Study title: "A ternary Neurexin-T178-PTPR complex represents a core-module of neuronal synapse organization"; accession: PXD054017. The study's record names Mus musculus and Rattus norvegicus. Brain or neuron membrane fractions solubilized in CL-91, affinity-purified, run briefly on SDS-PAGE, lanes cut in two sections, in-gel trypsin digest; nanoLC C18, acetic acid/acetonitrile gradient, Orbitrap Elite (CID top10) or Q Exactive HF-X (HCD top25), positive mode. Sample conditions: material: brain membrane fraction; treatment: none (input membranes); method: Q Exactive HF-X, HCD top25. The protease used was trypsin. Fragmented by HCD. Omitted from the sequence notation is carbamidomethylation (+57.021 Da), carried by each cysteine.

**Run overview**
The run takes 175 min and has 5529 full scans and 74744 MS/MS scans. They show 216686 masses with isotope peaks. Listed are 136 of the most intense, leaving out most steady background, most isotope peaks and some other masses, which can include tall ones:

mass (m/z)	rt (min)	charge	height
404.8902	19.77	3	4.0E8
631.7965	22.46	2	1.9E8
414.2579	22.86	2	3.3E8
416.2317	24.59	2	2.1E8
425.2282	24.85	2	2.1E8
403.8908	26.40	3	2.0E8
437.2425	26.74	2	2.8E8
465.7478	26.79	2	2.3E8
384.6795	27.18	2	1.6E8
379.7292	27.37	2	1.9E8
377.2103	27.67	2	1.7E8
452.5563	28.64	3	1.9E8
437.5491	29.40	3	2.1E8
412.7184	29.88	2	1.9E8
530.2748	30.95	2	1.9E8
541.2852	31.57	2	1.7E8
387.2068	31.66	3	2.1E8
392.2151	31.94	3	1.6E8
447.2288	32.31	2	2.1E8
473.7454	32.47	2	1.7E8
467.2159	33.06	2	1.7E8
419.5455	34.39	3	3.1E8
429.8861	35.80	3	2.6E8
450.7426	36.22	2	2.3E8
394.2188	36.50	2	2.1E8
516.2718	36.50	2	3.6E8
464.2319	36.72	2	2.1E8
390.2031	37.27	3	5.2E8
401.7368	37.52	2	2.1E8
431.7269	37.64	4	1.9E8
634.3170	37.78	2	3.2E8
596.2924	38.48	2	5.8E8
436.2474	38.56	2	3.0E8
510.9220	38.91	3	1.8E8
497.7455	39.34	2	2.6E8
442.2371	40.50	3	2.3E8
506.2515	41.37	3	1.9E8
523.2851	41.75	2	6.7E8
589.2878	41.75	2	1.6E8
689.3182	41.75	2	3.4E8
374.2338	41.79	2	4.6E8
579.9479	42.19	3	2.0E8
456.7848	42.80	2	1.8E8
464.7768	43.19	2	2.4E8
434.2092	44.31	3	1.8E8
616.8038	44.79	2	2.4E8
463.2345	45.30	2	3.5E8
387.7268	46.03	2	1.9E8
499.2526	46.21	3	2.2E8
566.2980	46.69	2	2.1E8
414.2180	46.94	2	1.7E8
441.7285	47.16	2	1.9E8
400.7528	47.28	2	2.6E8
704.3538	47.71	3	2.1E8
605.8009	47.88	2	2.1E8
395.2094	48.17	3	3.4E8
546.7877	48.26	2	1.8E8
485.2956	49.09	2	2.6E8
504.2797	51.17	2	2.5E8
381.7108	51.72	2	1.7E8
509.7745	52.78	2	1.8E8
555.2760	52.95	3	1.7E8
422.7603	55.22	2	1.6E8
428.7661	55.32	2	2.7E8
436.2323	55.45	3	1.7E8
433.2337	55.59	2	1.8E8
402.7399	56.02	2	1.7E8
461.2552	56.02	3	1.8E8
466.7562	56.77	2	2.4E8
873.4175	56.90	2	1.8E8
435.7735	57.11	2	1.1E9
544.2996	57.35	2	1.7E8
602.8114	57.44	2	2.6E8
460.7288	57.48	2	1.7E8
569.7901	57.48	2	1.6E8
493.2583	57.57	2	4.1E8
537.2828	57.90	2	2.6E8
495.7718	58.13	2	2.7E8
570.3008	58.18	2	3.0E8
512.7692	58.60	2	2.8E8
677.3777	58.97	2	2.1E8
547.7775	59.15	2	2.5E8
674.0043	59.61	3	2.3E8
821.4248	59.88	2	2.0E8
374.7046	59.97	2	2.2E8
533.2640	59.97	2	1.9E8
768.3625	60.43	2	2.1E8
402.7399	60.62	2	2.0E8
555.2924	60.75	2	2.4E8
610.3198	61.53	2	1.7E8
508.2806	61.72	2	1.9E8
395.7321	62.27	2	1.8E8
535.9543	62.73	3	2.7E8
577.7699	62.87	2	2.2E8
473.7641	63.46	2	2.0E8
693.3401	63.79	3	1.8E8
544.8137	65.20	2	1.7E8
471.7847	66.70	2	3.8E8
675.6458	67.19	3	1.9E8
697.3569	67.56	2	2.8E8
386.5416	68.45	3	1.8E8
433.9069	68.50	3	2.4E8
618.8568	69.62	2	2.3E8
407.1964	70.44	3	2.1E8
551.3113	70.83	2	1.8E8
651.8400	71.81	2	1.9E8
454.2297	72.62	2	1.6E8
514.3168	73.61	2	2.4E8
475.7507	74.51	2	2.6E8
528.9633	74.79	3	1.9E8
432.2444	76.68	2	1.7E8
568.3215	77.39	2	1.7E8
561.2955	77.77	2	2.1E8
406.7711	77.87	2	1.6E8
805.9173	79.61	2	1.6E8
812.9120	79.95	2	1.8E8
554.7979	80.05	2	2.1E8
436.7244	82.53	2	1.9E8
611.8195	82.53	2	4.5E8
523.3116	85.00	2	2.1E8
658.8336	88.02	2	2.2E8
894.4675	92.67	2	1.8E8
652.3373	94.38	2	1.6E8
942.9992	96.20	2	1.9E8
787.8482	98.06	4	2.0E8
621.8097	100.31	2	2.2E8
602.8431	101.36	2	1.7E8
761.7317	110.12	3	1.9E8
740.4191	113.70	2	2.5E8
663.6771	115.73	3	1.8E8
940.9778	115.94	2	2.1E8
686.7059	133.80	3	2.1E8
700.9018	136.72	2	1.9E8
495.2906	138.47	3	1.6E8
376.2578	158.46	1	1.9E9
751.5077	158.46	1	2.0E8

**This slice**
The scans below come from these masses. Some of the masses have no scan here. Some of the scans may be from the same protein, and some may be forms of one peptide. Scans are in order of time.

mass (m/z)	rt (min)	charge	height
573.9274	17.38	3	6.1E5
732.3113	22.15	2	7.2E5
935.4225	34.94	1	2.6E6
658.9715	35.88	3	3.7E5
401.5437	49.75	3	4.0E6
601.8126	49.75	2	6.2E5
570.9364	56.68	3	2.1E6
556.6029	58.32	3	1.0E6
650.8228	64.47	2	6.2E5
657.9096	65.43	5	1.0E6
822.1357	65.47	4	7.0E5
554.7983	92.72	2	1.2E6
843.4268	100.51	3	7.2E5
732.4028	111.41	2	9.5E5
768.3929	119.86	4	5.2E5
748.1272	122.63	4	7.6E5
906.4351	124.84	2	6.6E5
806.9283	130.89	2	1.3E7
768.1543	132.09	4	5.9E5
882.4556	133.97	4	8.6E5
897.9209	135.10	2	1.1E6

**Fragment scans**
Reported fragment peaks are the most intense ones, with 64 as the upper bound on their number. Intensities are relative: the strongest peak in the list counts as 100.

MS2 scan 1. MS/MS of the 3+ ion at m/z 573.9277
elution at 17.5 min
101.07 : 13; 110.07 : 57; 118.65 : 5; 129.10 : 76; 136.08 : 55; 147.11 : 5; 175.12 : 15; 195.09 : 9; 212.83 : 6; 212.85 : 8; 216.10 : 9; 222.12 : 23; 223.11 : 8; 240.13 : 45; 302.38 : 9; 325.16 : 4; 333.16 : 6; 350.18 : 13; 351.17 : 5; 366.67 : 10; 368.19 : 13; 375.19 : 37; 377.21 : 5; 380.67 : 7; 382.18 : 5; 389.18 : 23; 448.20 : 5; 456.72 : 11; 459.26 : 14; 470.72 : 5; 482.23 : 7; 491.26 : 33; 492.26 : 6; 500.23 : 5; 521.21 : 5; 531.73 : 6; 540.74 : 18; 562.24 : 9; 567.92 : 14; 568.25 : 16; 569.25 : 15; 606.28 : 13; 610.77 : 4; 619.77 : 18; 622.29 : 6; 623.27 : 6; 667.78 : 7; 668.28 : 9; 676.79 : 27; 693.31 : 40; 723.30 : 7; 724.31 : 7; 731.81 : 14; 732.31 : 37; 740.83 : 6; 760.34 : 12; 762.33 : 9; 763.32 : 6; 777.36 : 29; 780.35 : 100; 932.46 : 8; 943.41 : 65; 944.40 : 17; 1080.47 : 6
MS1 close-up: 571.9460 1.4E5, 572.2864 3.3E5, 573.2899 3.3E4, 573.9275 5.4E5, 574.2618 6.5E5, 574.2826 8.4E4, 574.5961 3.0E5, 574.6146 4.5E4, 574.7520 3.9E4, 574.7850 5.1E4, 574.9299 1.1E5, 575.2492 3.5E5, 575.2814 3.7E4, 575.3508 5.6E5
Potential peptides:
#1 [Gln->pyro-Glu]-QKQNTGHYSSDNTTR: firm, 99%
From: Tomoregulin-2 (Tmeff2, Q9QYM9)
Peak assignments:
| m/z | ion |
|---|---|
| 780.35 | y7 |
| 943.41 | y8 |
| 110.07 | imm(H) |
| 136.08 | imm(Y) |
| 240.13 | b2 |
| 693.31 | y6 |
| 732.31 | y13-NH3^2 |
| 491.26 | y4 |
| 777.36 | b7 |
| 676.79 | y12^2 |
| 222.12 | b2-H2O |
| 389.18 | b7^2 |
| 540.74 | y9^2 |
| 619.77 | y11^2 |
| 944.40 | y8 13C |
| 568.25 | precursor-NH3^3 |
| 569.25 | y10^2 |
| 175.12 | y1 |
| 731.81 | y13-H2O^2 |
| 567.92 | precursor-H2O^3 |
| 350.18 | b3-H2O |
| 606.28 | y5 |
| 368.19 | b3 |
| 101.07 | imm(Q) |
| 760.34 | b7-NH3 |
| 195.09 | internal GH |
| 668.28 | y12-NH3^2 |
| 762.33 | y7-H2O |
| 216.10 | internal NT |
| 223.11 | b2-NH3 |
| 667.78 | y12-H2O^2 |
| 482.23 | b4 |
| 380.67 | b7-NH3^2 |
| 531.73 | y9-H2O^2 |
| 763.32 | y7-NH3 |
| 740.83 | y13^2 |
| 623.27 | b6-NH3 |
| 1080.47 | y9 |
| 492.26 | y4 13C |
| 622.29 | b6-H2O |
| 377.21 | y3 |
| 351.17 | b3-NH3 |
| 470.72 | b8^2 |
| 610.77 | y11-H2O^2 |

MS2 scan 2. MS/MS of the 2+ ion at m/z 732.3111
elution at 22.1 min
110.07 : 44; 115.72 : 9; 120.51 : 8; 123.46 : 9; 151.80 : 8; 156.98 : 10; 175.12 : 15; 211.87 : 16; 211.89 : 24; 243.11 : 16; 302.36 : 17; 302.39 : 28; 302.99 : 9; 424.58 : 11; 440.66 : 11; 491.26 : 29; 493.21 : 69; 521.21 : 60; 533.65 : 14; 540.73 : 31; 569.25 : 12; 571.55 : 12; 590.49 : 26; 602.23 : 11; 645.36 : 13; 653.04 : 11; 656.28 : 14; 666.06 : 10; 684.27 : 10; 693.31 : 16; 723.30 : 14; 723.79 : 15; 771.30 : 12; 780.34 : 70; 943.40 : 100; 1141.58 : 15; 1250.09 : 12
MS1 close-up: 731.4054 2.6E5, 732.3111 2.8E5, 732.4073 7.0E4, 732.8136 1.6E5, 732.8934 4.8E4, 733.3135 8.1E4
Against scan 1, this peptide measures about 256.15 Da lighter. Shared peaks include scan 1's y1, y4, y6, y7, y8, y9^2 and y10^2. Moved by the same mass: that scan's b7 to 521.21 (b5 here).
Potential peptides:
#1 [Gln->pyro-Glu]-QNTGHYSSDNTTR: firm, 99%
From: Tomoregulin-2 (Tmeff2, Q9QYM9)
Peak assignments:
| m/z | ion |
|---|---|
| 943.40 | y8 |
| 780.34 | y7 |
| 493.21 | a5 |
| 521.21 | b5 |
| 110.07 | imm(H) |
| 540.73 | y9^2 |
| 491.26 | y4 |
| 693.31 | y6 |
| 175.12 | y1 |
| 723.79 | precursor-NH3^2 |
| 723.30 | precursor-H2O^2 |
| 656.28 | a6 |
| 771.30 | b7 |
| 569.25 | y10^2 |
| 684.27 | b6 |

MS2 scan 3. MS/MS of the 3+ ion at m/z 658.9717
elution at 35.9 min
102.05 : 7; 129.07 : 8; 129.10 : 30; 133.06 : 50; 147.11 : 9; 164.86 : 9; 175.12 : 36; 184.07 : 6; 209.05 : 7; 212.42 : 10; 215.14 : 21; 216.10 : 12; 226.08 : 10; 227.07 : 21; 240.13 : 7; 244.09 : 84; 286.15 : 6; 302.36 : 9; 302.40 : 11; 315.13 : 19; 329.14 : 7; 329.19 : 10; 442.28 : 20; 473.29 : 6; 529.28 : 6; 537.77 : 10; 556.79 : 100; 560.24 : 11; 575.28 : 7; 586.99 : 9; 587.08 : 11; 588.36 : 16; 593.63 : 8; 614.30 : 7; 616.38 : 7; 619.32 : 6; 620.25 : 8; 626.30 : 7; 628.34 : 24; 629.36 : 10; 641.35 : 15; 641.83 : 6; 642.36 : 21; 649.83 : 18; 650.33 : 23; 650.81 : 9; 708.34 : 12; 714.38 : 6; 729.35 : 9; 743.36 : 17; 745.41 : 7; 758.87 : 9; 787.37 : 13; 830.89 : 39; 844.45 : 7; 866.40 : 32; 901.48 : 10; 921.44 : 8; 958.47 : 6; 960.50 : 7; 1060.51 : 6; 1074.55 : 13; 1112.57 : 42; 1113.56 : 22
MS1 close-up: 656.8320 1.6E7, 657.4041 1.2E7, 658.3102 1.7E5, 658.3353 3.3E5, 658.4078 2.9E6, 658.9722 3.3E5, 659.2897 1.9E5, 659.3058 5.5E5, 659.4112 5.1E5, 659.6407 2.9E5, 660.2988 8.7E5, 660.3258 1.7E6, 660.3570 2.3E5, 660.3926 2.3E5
Potential peptides:
#1 DQASGTTSDPGSKN[Deamidated]GEPLGR: firm, 99%
From: Membrane-associated phosphatidylinositol transfer protein 2 (Pitpnm2, Q6ZPQ6)
Peak assignments:
| m/z | ion |
|---|---|
| 556.79 | y11^2 |
| 244.09 | b2 |
| 1112.57 | y11 |
| 830.89 | y17^2 |
| 175.12 | y1 |
| 866.40 | y18^2 |
| 628.34 | y6 |
| 1113.56 | y11 13C |
| 227.07 | b2-NH3 |
| 442.28 | y4 |
| 315.13 | b3 |
| 743.36 | y7 |
| 787.37 | y16^2 |
| 708.34 | y14^2 |
| 216.10 | a2 |
| 629.36 | y6 13C |
| 226.08 | b2-H2O |
| 758.87 | y15^2 |
| 921.44 | y19-H2O^2 |
| 614.30 | y12^2 |
| 102.05 | imm(E) |
| 958.47 | y9 |

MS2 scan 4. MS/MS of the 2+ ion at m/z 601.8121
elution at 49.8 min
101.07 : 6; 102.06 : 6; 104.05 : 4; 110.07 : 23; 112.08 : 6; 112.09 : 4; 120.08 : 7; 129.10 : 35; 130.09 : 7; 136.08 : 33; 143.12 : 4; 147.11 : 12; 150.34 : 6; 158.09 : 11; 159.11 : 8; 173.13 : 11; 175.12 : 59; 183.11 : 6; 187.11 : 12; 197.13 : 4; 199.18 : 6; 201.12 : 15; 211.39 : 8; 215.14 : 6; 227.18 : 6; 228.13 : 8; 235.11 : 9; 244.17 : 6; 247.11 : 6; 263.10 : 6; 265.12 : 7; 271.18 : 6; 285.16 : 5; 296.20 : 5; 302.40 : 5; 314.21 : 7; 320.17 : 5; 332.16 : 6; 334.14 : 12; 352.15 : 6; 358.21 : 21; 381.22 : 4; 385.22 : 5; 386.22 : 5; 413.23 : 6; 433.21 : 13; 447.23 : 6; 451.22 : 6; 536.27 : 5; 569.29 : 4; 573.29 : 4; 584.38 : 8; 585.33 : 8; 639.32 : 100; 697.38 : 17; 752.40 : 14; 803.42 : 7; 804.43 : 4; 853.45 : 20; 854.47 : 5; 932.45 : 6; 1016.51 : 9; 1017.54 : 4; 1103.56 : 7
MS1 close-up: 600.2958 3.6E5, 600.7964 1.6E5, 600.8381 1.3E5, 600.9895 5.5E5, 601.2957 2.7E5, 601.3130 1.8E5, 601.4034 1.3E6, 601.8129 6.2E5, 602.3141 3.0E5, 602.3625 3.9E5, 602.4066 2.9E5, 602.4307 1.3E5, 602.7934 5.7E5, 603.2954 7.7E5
Potential peptides:
#1 VSYTIPETHR: firm, 99%
From: Membrane-associated phosphatidylinositol transfer protein 2 (Pitpnm2, Q6ZPQ6)
Peak assignments:
| m/z | ion |
|---|---|
| 639.32 | y5 |
| 175.12 | y1 |
| 136.08 | imm(Y) |
| 110.07 | imm(H) |
| 853.45 | y7 |
| 752.40 | y6 |
| 433.21 | b4-H2O |
| 334.14 | internal SYT-H2O |
| 187.11 | b2 |
| 158.09 | y1-NH3 |
| 1016.51 | y8 |
| 159.11 | a2 |
| 1103.56 | y9 |
| 265.12 | internal YT |
| 247.11 | internal YT-H2O |
| 352.15 | internal SYT |
| 215.14 | internal TI |
| 332.16 | b3-H2O |
| 102.06 | imm(E) |
| 451.22 | b4 |
| 413.23 | y3 |
| 854.47 | y7 13C |
| 320.17 | y5^2 |
| 112.09 | imm(R-NH3) |
| 197.13 | internal TI-H2O |

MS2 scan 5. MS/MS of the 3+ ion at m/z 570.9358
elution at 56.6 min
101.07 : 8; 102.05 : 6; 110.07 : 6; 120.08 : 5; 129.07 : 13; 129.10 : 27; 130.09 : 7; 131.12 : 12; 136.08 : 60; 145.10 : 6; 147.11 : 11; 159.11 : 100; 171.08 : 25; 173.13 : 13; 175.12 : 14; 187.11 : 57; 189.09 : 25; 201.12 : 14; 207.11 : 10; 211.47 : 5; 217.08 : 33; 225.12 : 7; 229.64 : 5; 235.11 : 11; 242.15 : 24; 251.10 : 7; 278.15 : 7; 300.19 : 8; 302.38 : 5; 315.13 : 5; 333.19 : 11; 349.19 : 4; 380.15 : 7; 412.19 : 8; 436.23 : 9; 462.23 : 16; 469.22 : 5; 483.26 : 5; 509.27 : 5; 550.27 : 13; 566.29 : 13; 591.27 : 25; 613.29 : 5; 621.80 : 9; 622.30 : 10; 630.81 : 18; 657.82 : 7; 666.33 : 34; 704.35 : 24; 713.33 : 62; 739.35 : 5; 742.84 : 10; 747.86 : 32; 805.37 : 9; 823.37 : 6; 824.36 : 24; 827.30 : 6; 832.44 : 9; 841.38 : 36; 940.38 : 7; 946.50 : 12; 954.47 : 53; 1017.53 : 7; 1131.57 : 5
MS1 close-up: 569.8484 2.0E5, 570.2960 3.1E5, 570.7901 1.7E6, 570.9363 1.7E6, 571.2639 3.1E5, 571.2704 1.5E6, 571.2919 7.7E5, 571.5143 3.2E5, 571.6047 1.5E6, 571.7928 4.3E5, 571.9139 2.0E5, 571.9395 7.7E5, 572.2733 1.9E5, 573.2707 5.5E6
Potential peptides:
#1 TDYAENANKLEESAR: firm, 99%
From: Tomoregulin-2 (Tmeff2, Q9QYM9)
Peak assignments:
| m/z | ion |
|---|---|
| 136.08 | imm(Y) |
| 666.33 | y12^2 |
| 217.08 | b2 |
| 747.86 | y13^2 |
| 189.09 | a2 |
| 591.27 | y5 |
| 704.35 | y6 |
| 630.81 | y11^2 |
| 462.23 | y4 |
| 175.12 | y1 |
| 566.29 | y10^2 |
| 946.50 | y8 |
| 333.19 | y3 |
| 622.30 | y11-NH3^2 |
| 832.44 | y7 |
| 805.37 | y14^2 |
| 621.80 | y11-H2O^2 |
| 380.15 | b3 |
| 1017.53 | y9 |
| 657.82 | y12-NH3^2 |
| 102.05 | imm(E) |
| 1131.57 | y10 |
| 739.35 | y13-NH3^2 |
| 509.27 | y9^2 |
| 315.13 | internal AEN |
Likely also present: SVLQYNSAMK, charge 2, m/z 570.79; its peaks: y1 147.11, b2 187.11, y2 278.15, b3 300.19, y3 349.19, y4 436.23, y5 550.27, y6 713.33, y7 841.38, y8 954.47

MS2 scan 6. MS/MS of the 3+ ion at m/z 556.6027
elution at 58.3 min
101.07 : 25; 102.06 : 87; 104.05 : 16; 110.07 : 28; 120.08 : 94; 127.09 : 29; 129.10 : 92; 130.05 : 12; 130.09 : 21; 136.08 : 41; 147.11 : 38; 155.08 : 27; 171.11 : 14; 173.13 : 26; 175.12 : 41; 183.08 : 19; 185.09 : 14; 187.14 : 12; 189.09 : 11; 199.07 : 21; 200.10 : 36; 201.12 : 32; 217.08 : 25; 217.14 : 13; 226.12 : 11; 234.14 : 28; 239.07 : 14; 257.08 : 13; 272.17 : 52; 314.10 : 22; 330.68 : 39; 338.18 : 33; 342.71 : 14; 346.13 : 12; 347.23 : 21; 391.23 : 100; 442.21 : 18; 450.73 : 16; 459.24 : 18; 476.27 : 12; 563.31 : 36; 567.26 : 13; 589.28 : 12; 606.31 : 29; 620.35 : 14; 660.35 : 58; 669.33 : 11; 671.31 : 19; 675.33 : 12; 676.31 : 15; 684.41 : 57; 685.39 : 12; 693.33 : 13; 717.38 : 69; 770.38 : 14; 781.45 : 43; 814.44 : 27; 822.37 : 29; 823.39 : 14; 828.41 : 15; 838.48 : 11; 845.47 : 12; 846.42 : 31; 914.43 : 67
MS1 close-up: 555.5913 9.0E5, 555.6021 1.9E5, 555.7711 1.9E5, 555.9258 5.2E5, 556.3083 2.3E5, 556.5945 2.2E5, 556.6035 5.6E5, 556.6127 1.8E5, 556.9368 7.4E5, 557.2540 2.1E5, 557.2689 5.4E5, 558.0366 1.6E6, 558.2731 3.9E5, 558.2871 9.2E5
Potential peptides:
#1 KMAQFSEEGPSELSK: firm, 99%
From: Membrane-associated phosphatidylinositol transfer protein 2 (Pitpnm2, Q6ZPQ6)
Peak assignments:
| m/z | ion |
|---|---|
| 120.08 | imm(F) |
| 129.10 | y1-H2O |
| 102.06 | imm(E) |
| 717.38 | y7 |
| 660.35 | y6 |
| 330.68 | y6^2 |
| 147.11 | y1 |
| 563.31 | y5 |
| 846.42 | y8 |
| 822.37 | b7 |
| 606.31 | b5 |
| 234.14 | y2 |
| 101.07 | imm(Q) |
| 130.09 | y1-NH3 |
| 347.23 | y3 |
| 442.21 | b4-NH3 |
| 459.24 | b4 |
| 104.05 | imm(M) |
| 828.41 | y8-H2O |
| 676.31 | b6-NH3 |
| 823.39 | b7 13C |
| 693.33 | b6 |
| 476.27 | y4 |
| 675.33 | b6-H2O |
| 589.28 | b5-NH3 |
| 346.13 | internal SEE |

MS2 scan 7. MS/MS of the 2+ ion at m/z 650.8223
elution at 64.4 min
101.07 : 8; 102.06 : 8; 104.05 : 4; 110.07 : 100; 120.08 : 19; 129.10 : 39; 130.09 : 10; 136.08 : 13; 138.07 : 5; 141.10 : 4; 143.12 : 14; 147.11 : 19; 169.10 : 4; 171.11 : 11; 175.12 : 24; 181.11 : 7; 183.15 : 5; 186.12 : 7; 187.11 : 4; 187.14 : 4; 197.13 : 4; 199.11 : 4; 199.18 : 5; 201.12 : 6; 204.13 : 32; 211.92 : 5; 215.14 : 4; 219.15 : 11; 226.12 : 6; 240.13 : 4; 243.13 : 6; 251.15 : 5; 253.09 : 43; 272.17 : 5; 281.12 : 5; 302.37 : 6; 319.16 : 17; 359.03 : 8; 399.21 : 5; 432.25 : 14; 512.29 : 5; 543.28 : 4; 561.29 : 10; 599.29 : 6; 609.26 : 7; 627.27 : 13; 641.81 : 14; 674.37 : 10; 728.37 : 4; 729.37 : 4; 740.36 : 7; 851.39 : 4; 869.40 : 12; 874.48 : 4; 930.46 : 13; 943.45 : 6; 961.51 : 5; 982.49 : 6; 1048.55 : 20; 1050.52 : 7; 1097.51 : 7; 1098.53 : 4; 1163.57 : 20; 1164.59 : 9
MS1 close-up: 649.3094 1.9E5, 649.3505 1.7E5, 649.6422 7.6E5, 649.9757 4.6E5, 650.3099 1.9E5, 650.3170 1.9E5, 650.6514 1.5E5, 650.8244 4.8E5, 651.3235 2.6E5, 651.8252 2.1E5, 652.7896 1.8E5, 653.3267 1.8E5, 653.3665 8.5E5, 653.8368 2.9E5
Potential peptides:
#1 HDSSSILELDGK: firm, 99%
From: Membrane-associated phosphatidylinositol transfer protein 2 (Pitpnm2, Q6ZPQ6)
Peak assignments:
| m/z | ion |
|---|---|
| 110.07 | imm(H) |
| 253.09 | b2 |
| 129.10 | y1-H2O |
| 204.13 | y2 |
| 1048.55 | y10 |
| 1163.57 | y11 |
| 147.11 | y1 |
| 319.16 | y3 |
| 432.25 | y4 |
| 641.81 | precursor-H2O^2 |
| 627.27 | b6 |
| 869.40 | b8 |
| 130.09 | y1-NH3 |
| 674.37 | y6 |
| 561.29 | y5 |
| 1164.59 | y11 13C |
| 102.06 | imm(E) |
| 740.36 | b7 |
| 609.26 | b6-H2O |
| 186.12 | y2-H2O |
| 1097.51 | b10 |
| 982.49 | b9 |
| 243.13 | internal LE |
| 201.12 | internal SI |
| 961.51 | y9 |
| 187.11 | y2-NH3 |
| 851.39 | b8-H2O |
| 874.48 | y8 |
| 215.14 | internal LE-CO |
| 543.28 | y5-H2O |

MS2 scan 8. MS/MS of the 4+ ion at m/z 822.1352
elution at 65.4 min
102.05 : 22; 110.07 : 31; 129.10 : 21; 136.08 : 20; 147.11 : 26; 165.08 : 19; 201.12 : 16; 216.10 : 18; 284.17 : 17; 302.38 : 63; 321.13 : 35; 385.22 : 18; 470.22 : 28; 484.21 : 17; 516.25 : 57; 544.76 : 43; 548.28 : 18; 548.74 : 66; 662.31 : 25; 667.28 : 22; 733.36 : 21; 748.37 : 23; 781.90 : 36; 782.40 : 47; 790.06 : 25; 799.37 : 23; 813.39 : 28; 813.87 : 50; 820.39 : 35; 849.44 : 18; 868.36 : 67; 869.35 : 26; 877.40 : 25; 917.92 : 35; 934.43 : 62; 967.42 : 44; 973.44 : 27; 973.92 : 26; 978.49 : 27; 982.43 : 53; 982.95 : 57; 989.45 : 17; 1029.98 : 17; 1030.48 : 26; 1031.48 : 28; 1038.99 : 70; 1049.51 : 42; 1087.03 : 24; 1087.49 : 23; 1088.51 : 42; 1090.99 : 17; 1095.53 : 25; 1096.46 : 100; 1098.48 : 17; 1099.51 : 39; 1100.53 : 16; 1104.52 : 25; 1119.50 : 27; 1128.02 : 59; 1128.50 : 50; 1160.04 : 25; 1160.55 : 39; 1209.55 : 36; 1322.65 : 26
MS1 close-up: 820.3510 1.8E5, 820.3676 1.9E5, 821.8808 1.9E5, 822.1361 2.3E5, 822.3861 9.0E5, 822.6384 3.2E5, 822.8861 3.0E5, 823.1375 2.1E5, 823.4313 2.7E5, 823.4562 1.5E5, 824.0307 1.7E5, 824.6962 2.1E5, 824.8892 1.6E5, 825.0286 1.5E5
Potential peptides:
#1 NETHGQGSGVEILENRPYTDGPGGSGQYTHK: firm, 99%
From: Membrane-associated phosphatidylinositol transfer protein 2 (Pitpnm2, Q6ZPQ6)
Peak assignments:
| m/z | ion |
|---|---|
| 1096.46 | b11 |
| 1038.99 | y19^2 |
| 868.36 | b9 |
| 548.74 | b11^2 |
| 934.43 | y9 |
| 1128.02 | b21^2 |
| 982.95 | b18-NH3^2 |
| 516.25 | y10^2 |
| 982.43 | y18^2 |
| 1128.50 | b21^2 13C |
| 967.42 | b10 |
| 544.76 | y11^2 |
| 1088.51 | y11 |
| 1160.55 | y21^2 13C |
| 1099.51 | b20^2 |
| 1209.55 | b12 |
| 917.92 | y17^2 |
| 820.39 | y7 |
| 110.07 | imm(H) |
| 1031.48 | y10 |
| 973.44 | y18-H2O^2 |
| 1119.50 | b21-NH3^2 |
| 973.92 | y18-NH3^2 |
| 869.35 | b9 13C |
| 1030.48 | y19-NH3^2 |
| 1322.65 | b13 |
| 147.11 | y1 |
| 877.40 | y8 |
| 1160.04 | y21^2 |
| 1095.53 | y20^2 |
| 1087.03 | y20-NH3^2 |
| 102.05 | imm(E) |
| 667.28 | b6 |
| 129.10 | y1-H2O |
| 733.36 | y6 |
| 136.08 | imm(Y) |
| 385.22 | y3 |
| 548.28 | y4 |
| 216.10 | a2 |
| 1090.99 | b20-NH3^2 |
| 484.21 | b10^2 |
| 1029.98 | y19-H2O^2 |
| 284.17 | y2 |

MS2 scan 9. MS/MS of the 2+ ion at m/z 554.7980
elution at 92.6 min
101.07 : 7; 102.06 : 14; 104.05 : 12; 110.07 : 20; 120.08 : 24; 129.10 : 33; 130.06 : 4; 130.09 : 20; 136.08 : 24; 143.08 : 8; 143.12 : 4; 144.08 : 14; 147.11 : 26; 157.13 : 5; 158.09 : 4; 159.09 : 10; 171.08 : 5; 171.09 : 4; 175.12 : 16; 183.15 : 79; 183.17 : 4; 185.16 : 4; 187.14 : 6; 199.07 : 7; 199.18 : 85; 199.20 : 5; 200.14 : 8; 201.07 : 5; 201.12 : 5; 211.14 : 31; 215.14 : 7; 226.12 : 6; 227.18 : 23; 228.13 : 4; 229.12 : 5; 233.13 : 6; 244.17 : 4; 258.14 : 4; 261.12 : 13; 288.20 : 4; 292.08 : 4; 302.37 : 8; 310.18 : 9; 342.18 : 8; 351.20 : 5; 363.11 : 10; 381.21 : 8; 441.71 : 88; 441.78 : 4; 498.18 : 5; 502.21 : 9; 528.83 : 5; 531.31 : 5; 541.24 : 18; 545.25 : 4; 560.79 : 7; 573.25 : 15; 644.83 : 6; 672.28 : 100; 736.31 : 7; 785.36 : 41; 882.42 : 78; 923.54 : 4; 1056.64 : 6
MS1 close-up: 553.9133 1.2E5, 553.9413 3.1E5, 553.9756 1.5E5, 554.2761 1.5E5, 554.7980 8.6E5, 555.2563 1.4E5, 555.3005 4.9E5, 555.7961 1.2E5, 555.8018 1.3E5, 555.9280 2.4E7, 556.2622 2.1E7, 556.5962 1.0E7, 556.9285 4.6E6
Potential peptides:
#1 LLPIMCAYK: firm, 99%
From: Membrane-associated phosphatidylinositol transfer protein 2 (Pitpnm2, Q6ZPQ6)
Peak assignments:
| m/z | ion |
|---|---|
| 672.28 | y5 |
| 441.71 | y7^2 |
| 199.18 | a2 |
| 183.15 | internal LP-CO |
| 882.42 | y7 |
| 785.36 | y6 |
| 129.10 | y1-H2O |
| 211.14 | internal LP |
| 147.11 | y1 |
| 136.08 | imm(Y) |
| 227.18 | b2 |
| 130.09 | y1-NH3 |
| 541.24 | y4 |
| 573.25 | internal PIMCA |
| 104.05 | imm(M) |
| 363.11 | internal MCA |
| 502.21 | internal PIMC |
| 310.18 | y2 |
| 342.18 | internal PIM |
| 381.21 | y3 |
| 736.31 | internal PIMCAY |
| 292.08 | internal MC |

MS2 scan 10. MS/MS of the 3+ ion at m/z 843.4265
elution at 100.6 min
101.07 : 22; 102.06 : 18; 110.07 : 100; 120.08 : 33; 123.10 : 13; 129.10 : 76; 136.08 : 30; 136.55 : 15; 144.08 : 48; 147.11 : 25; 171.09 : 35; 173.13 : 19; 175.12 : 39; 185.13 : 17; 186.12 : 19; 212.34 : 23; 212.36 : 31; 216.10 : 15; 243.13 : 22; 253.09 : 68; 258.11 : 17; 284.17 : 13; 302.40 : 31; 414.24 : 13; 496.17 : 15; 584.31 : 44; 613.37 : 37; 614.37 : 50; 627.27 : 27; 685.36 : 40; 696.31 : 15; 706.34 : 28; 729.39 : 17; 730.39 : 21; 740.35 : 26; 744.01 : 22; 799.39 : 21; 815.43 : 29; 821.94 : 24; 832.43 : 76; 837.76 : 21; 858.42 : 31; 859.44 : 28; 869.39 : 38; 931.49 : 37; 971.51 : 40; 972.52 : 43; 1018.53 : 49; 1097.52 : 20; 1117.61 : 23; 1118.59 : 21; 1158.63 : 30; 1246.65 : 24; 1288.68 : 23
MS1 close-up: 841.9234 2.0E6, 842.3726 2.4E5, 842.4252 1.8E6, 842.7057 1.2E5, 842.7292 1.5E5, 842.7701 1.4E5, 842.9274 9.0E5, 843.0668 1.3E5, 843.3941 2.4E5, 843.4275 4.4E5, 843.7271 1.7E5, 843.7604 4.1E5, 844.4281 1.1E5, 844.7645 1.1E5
Relative to scan 7, this peptide measures about 1227.63 Da heavier. The peaks in common include that scan's b2, b6, b7, b8 and b10.
Potential peptides:
#1 HDSSSILELDGKEVSVFTPSQPR: firm, 99%
From: Membrane-associated phosphatidylinositol transfer protein 2 (Pitpnm2, Q6ZPQ6)
Peak assignments:
| m/z | ion |
|---|---|
| 110.07 | imm(H) |
| 832.43 | y7 |
| 253.09 | b2 |
| 1018.53 | y9 |
| 584.31 | y5 |
| 685.36 | y6 |
| 175.12 | y1 |
| 869.39 | b8 |
| 931.49 | y8 |
| 120.08 | imm(F) |
| 706.34 | b13^2 |
| 627.27 | b6 |
| 740.35 | b7 |
| 821.94 | y15-NH3^2 |
| 1246.65 | y11 |
| 1117.61 | y10 |
| 243.13 | internal LE |
| 101.07 | imm(Q) |
| 837.76 | precursor-NH3^3 |
| 799.39 | b15^2 |
| 730.39 | y20^3 |
| 1118.59 | y10 13C |
| 1097.52 | b10 |
| 186.12 | internal GK |
| 102.06 | imm(E) |
| 496.17 | b5-H2O |
| 216.10 | internal SQ |
| 414.24 | internal LDGK |

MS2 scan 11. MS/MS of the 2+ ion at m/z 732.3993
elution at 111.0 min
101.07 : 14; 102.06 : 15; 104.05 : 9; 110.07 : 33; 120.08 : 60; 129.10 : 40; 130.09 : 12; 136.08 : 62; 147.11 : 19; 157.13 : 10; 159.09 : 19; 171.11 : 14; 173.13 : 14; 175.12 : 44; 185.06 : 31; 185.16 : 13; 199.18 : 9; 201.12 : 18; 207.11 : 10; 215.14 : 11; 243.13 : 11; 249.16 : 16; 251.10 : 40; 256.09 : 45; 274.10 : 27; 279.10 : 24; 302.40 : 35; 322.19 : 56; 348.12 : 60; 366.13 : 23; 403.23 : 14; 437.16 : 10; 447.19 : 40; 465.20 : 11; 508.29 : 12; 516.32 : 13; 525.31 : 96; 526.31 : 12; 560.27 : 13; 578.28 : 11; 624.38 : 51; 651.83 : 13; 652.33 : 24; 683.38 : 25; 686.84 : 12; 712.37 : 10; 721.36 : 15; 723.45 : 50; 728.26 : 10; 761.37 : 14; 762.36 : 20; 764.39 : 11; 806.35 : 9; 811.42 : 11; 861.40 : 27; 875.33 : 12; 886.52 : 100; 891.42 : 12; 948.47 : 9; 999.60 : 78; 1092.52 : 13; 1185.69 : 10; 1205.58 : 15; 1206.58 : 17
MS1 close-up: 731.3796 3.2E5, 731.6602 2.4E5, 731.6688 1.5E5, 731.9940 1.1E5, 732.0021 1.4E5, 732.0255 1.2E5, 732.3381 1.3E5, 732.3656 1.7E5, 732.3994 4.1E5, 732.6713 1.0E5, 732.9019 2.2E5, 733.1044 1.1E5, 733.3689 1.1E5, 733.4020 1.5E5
Potential peptides:
#1 DYSVLYVVPGPVR: firm, 99%
From: Tomoregulin-2 (Tmeff2, Q9QYM9)
Peak assignments:
| m/z | ion |
|---|---|
| 886.52 | y8 |
| 525.31 | y5 |
| 999.60 | y9 |
| 136.08 | imm(Y) |
| 348.12 | b3-H2O |
| 624.38 | y6 |
| 723.45 | y7 |
| 175.12 | y1 |
| 447.19 | b4-H2O |
| 251.10 | a2 |
| 279.10 | b2 |
| 366.13 | b3 |
| 560.27 | b5-H2O |
| 508.29 | y5-NH3 |
| 526.31 | y5 13C |
| 578.28 | b5 |
| 465.20 | b4 |
| 1185.69 | y11 |

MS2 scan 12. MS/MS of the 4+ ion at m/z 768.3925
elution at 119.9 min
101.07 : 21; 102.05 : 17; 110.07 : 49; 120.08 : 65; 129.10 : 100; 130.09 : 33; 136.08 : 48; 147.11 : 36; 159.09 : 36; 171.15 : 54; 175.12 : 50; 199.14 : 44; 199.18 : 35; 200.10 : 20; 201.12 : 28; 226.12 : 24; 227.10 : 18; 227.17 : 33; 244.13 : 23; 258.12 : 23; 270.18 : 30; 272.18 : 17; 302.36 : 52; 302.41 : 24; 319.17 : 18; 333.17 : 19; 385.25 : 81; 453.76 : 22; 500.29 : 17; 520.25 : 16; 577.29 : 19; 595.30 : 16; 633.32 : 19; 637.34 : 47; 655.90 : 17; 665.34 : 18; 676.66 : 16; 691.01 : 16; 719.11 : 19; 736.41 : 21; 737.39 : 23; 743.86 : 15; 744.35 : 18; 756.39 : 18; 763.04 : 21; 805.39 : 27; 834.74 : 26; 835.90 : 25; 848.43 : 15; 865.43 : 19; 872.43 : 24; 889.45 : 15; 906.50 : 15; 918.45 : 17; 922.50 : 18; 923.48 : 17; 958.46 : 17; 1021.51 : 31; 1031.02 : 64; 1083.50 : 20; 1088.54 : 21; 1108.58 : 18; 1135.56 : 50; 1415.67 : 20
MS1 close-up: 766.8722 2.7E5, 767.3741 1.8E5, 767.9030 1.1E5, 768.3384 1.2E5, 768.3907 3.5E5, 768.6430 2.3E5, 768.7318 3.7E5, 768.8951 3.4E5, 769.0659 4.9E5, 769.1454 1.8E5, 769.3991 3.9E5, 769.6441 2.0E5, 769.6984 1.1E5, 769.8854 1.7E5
Potential peptides:
#1 VVAWLAQHNFPHGVVSFCDGLVHDPLR: firm, 99%
From: Membrane-associated phosphatidylinositol transfer protein 2 (Pitpnm2, Q6ZPQ6)
Peak assignments:
| m/z | ion |
|---|---|
| 385.25 | y3 |
| 120.08 | imm(F) |
| 171.15 | a2 |
| 175.12 | y1 |
| 110.07 | imm(H) |
| 637.34 | y5 |
| 199.14 | b2 |
| 159.09 | imm(W) |
| 270.18 | b3 |
| 834.74 | y22^3 |
| 872.43 | y23^3 |
| 453.76 | y8^2 |
| 101.07 | imm(Q) |
| 736.41 | y6 |
| 1415.67 | y12 |
| 319.17 | y5^2 |
| 500.29 | y4 |
| 906.50 | y8 |

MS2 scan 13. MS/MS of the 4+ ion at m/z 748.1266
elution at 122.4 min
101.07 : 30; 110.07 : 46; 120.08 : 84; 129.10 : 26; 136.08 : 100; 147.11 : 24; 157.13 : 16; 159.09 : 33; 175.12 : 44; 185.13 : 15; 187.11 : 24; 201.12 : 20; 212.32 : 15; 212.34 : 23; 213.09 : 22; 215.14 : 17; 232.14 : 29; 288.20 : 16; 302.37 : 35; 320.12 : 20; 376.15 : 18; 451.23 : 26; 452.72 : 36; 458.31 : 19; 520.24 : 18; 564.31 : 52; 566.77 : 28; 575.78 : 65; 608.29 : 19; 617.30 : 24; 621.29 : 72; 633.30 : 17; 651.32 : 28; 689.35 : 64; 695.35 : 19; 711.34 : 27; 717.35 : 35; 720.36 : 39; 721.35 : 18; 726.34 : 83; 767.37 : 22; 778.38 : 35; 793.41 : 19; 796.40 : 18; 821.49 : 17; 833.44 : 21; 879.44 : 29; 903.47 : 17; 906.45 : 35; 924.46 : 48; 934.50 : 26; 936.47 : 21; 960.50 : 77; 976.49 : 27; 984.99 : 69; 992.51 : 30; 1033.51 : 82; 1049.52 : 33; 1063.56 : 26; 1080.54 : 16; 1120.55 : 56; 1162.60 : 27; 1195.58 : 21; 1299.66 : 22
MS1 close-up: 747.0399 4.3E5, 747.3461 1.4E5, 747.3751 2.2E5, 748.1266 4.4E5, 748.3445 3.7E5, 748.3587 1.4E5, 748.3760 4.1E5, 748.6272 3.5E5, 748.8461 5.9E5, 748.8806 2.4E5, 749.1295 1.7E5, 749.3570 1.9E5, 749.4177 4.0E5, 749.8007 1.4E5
Potential peptides:
#1 VDVHIMTQPPSGEWLHLDTLVTNSSGR: firm, 99%
From: Membrane-associated phosphatidylinositol transfer protein 2 (Pitpnm2, Q6ZPQ6)
Peak assignments:
| m/z | ion |
|---|---|
| 1033.51 | y19^2 |
| 621.29 | y6 |
| 984.99 | y18^2 |
| 689.35 | y19^3 |
| 564.31 | b5 |
| 924.46 | b8 |
| 110.07 | imm(H) |
| 175.12 | y1 |
| 720.36 | y7 |
| 906.45 | b8-H2O |
| 778.38 | b7-H2O |
| 159.09 | imm(W) |
| 1049.52 | y10 |
| 101.07 | imm(Q) |
| 232.14 | y2 |
| 1162.60 | y11 |
| 976.49 | y18-NH3^2 |
| 451.23 | b4 |
| 934.50 | y9 |
| 187.11 | a2 |
| 1299.66 | y12 |
| 936.47 | y17^2 |
| 833.44 | y8 |
| 201.12 | internal VT |
| 695.35 | b6 |
| 796.40 | b7 |
| 721.35 | y7 13C |
| 520.24 | y5 |
| 215.14 | internal TL |
Likely also present: DPYCGWCVLLGR, charge 2, m/z 748.35; its peaks: b2 213.09, b3 376.15, y4 458.31, y7 903.47, y8 960.50, y9 1120.55

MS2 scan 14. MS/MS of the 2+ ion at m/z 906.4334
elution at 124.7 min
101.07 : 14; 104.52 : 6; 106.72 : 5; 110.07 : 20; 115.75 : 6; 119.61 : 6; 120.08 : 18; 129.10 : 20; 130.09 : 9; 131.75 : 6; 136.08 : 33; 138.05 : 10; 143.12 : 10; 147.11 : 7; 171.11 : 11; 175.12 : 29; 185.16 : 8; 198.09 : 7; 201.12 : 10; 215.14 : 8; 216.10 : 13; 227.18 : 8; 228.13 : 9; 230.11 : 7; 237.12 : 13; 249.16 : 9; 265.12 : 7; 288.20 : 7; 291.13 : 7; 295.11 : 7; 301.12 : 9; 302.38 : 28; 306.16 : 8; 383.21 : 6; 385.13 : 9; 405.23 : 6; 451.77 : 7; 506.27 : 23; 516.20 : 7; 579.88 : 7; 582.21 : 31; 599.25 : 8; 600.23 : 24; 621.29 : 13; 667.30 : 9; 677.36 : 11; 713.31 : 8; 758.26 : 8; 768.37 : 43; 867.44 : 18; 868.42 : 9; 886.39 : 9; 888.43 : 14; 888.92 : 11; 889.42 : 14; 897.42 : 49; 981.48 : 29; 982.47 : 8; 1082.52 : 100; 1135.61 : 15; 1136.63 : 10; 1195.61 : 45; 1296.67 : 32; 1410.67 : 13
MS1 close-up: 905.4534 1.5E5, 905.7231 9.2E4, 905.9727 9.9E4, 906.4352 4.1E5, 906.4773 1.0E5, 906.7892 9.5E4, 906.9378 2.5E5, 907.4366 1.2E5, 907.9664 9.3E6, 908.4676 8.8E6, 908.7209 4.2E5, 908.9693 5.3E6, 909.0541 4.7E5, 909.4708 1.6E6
Potential peptides:
#1 QGDTNTITNVFDTVMR: firm, 99%
From: Membrane-associated phosphatidylinositol transfer protein 2 (Pitpnm2, Q6ZPQ6)
Peak assignments:
| m/z | ion |
|---|---|
| 1082.52 | y9 |
| 897.42 | precursor-H2O^2 |
| 1195.61 | y10 |
| 768.37 | y6 |
| 1296.67 | y11 |
| 981.48 | y8 |
| 175.12 | y1 |
| 600.23 | b6-NH3 |
| 506.27 | y4 |
| 867.44 | y7 |
| 120.08 | imm(F) |
| 101.07 | a1 |
| 621.29 | y5 |
| 216.10 | internal TN |
| 201.12 | internal TV |
| 301.12 | b3 |
| 385.13 | b4-NH3 |
| 868.42 | y7 13C |
| 599.25 | b6-H2O |
| 306.16 | y2 |
| 982.47 | y8 13C |
| 713.31 | b7-NH3 |
| 215.14 | internal TI |
| 516.20 | b5 |
| 198.09 | internal TN-H2O |
| 405.23 | y3 |

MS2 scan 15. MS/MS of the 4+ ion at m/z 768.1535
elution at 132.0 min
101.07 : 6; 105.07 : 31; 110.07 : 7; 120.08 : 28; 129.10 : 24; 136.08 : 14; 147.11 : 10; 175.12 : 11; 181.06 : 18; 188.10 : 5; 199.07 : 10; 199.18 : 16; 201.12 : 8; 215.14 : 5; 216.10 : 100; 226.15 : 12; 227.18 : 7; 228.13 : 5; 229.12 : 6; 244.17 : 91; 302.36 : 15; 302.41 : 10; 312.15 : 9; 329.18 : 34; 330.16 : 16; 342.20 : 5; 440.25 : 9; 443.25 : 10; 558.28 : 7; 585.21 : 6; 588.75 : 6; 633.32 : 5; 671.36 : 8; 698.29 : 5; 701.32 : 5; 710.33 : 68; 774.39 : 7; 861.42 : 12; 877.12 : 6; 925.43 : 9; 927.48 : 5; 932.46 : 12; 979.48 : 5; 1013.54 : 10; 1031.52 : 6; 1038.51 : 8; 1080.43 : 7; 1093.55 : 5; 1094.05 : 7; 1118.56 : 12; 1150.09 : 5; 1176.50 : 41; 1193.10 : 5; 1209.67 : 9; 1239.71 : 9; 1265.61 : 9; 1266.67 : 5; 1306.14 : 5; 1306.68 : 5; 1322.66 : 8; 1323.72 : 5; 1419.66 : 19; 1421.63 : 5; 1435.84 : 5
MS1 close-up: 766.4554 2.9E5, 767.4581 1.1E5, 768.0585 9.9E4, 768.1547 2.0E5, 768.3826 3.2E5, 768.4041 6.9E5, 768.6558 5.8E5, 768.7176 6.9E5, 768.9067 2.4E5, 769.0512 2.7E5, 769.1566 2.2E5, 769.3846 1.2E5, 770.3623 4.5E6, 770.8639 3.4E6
Potential peptides:
#1 SQLITDIIDIVKDPVPPSEYKTEEDPK: good, 90%
From: Membrane-associated phosphatidylinositol transfer protein 2 (Pitpnm2, Q6ZPQ6)
Peak assignments:
| m/z | ion |
|---|---|
| 216.10 | b2 |
| 244.17 | y2 |
| 710.33 | y12^2 |
| 329.18 | b3 |
| 129.10 | y1-H2O |
| 1419.66 | y12 |
| 199.18 | internal LI-CO |
| 330.16 | internal ITD |
| 136.08 | imm(Y) |
| 226.15 | y2-H2O |
| 443.25 | internal LITD |
| 147.11 | y1 |
| 199.07 | b2-NH3 |
| 440.25 | internal VKDP |
| 312.15 | b3-NH3 |
| 201.12 | internal DI-CO |
| 1094.05 | y19^2 13C |
| 227.18 | internal LI |
| 101.07 | imm(Q) |
| 229.12 | internal DI |
| 215.14 | internal IT |
| 1306.14 | y23-NH3^2 |
| 1150.09 | y20^2 |
| 342.20 | internal DII |
| 979.48 | y17^2 |
| 1093.55 | y19^2 |
| 188.10 | a2 |

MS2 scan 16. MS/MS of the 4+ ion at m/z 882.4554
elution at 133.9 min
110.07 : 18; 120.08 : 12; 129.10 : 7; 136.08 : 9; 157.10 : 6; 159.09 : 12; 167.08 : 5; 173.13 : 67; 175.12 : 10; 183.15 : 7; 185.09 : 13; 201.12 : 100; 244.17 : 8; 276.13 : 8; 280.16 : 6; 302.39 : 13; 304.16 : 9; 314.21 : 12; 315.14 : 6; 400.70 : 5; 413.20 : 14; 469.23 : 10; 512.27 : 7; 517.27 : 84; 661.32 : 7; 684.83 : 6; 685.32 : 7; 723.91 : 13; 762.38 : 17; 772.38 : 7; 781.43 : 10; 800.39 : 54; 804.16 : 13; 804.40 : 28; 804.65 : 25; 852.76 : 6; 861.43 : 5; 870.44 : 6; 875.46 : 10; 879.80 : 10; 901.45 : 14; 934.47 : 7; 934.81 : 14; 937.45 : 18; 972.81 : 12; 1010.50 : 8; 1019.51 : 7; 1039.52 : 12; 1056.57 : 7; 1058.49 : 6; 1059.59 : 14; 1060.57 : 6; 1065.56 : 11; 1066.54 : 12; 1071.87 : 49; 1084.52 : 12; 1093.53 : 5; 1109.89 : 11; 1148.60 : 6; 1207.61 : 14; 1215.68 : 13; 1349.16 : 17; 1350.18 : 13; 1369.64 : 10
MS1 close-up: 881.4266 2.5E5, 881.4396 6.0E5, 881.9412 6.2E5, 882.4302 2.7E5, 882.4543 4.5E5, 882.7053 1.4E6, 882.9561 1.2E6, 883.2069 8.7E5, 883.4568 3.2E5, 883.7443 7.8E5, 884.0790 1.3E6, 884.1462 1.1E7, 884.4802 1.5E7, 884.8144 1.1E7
Potential peptides:
#1 TVIPSLDVFQLRPACQQVYNLFHPADPSASR: good, 90%
From: Membrane-associated phosphatidylinositol transfer protein 2 (Pitpnm2, Q6ZPQ6)
Peak assignments:
| m/z | ion |
|---|---|
| 201.12 | b2 |
| 517.27 | y5 |
| 173.13 | a2 |
| 800.39 | y8 |
| 1071.87 | y28^3 |
| 804.40 | y28^4 13C |
| 804.65 | y28^4 13C2 |
| 110.07 | imm(H) |
| 937.45 | y9 |
| 413.20 | internal PSLD |
| 934.81 | y24^3 13C |
| 901.45 | y23^3 |
| 804.16 | y28^4 |
| 185.09 | internal PS |
| 120.08 | imm(F) |
| 314.21 | b3 |
| 972.81 | y25^3 |
| 1039.52 | y27^3 |
| 1084.52 | y10 |
| 175.12 | y1 |
| 469.23 | y9^2 |
| 136.08 | imm(Y) |
| 1010.50 | y26^3 |
| 276.13 | internal FQ |
| 685.32 | y7-H2O |
| 934.47 | y24^3 |
| 512.27 | internal PSLDV |
| 157.10 | internal PS-CO |
| 167.08 | internal PS-H2O |
| 400.70 | y8^2 |

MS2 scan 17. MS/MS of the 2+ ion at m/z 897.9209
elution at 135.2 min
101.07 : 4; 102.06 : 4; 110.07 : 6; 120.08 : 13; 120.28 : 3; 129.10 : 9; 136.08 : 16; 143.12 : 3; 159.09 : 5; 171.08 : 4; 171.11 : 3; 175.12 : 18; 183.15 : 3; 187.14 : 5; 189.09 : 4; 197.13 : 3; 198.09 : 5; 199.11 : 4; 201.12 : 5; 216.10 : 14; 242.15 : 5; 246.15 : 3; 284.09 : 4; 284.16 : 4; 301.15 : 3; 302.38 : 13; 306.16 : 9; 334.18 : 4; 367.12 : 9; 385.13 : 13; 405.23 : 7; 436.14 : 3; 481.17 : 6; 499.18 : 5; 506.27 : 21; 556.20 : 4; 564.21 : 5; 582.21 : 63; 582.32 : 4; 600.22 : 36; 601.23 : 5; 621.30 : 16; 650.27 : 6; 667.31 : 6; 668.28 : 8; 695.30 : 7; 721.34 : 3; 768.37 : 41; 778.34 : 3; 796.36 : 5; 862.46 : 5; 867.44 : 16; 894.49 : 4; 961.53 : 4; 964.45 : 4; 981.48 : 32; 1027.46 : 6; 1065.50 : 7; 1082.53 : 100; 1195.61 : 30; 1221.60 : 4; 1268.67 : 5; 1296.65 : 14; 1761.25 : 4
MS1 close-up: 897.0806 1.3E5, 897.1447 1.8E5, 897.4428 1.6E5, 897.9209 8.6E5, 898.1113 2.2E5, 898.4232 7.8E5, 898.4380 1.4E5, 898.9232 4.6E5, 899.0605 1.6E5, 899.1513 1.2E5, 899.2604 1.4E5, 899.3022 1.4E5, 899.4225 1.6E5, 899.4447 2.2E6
Relative to scan 14, this peptide measures about 17.03 Da lighter. Recurring here: scan 14's y4, y5, y6, y7, y8, y9, y10 and y11. Shifted by that mass: that scan's b3 to 284.09, b5 to 499.18.
Potential peptides:
#1 [Gln->pyro-Glu]-QGDTNTITNVFDTVMR: firm, 99%
From: Membrane-associated phosphatidylinositol transfer protein 2 (Pitpnm2, Q6ZPQ6)
Peak assignments:
| m/z | ion |
|---|---|
| 1082.53 | y9 |
| 582.21 | b6-H2O |
| 768.37 | y6 |
| 600.22 | b6 |
| 981.48 | y8 |
| 1195.61 | y10 |
| 506.27 | y4 |
| 175.12 | y1 |
| 867.44 | y7 |
| 621.30 | y5 |
| 1296.65 | y11 |
| 216.10 | internal TN |
| 385.13 | b4 |
| 120.08 | imm(F) |
| 367.12 | b4-H2O |
| 306.16 | y2 |
| 405.23 | y3 |
| 695.30 | b7-H2O |
| 1065.50 | y9-NH3 |
| 481.17 | b5-H2O |
| 1027.46 | b10 |
| 499.18 | b5 |
| 198.09 | internal TN-H2O |
| 601.23 | b6 13C |
| 201.12 | internal TV |
| 284.09 | b3 |
| 101.07 | imm(Q) |
| 964.45 | y8-NH3 |

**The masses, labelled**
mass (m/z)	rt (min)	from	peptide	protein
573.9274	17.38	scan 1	[Gln->pyro-Glu]-QKQNTGHYSSDNTTR	Tmeff2
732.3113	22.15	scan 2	[Gln->pyro-Glu]-QNTGHYSSDNTTR	Tmeff2
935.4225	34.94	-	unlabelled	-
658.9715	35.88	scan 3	DQASGTTSDPGSKN[Deamidated]GEPLGR	Pitpnm2
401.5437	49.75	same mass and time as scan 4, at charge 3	VSYTIPETHR	Pitpnm2
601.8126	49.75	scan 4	VSYTIPETHR	Pitpnm2
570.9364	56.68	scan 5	TDYAENANKLEESAR	Tmeff2
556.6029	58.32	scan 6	KMAQFSEEGPSELSK	Pitpnm2
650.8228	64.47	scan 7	HDSSSILELDGK	Pitpnm2
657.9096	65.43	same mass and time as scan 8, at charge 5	NETHGQGSGVEILENRPYTDGPGGSGQYTHK	Pitpnm2
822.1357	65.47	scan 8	NETHGQGSGVEILENRPYTDGPGGSGQYTHK	Pitpnm2
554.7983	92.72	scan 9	LLPIMCAYK	Pitpnm2
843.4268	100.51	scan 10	HDSSSILELDGKEVSVFTPSQPR	Pitpnm2
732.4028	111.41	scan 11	DYSVLYVVPGPVR	Tmeff2
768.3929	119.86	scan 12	VVAWLAQHNFPHGVVSFCDGLVHDPLR	Pitpnm2
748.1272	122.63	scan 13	VDVHIMTQPPSGEWLHLDTLVTNSSGR	Pitpnm2
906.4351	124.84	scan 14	QGDTNTITNVFDTVMR	Pitpnm2
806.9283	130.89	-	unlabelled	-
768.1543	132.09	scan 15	SQLITDIIDIVKDPVPPSEYKTEEDPK	Pitpnm2
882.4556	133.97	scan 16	TVIPSLDVFQLRPACQQVYNLFHPADPSASR	Pitpnm2
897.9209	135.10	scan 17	[Gln->pyro-Glu]-QGDTNTITNVFDTVMR	Pitpnm2

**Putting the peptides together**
- Scans 1, 2, 5 and 11: 4 peptides of Tomoregulin-2 (Tmeff2, Q9QYM9). These scans cover residues 245-259, 304-316 and 354-368 of its 374 residues.
- Scans 3, 4, 6, 7, 8, 9, 10, 12, 13, 14, 15, 16 and 17: 12 peptides of Membrane-associated phosphatidylinositol transfer protein 2 (Pitpnm2, Q6ZPQ6). These scans cover residues 31-61, 134-160, 184-192, 256-270, 276-295, 443-458, 724-754, 950-972, 1025-1061 and 1147-1173 of its 1335 residues.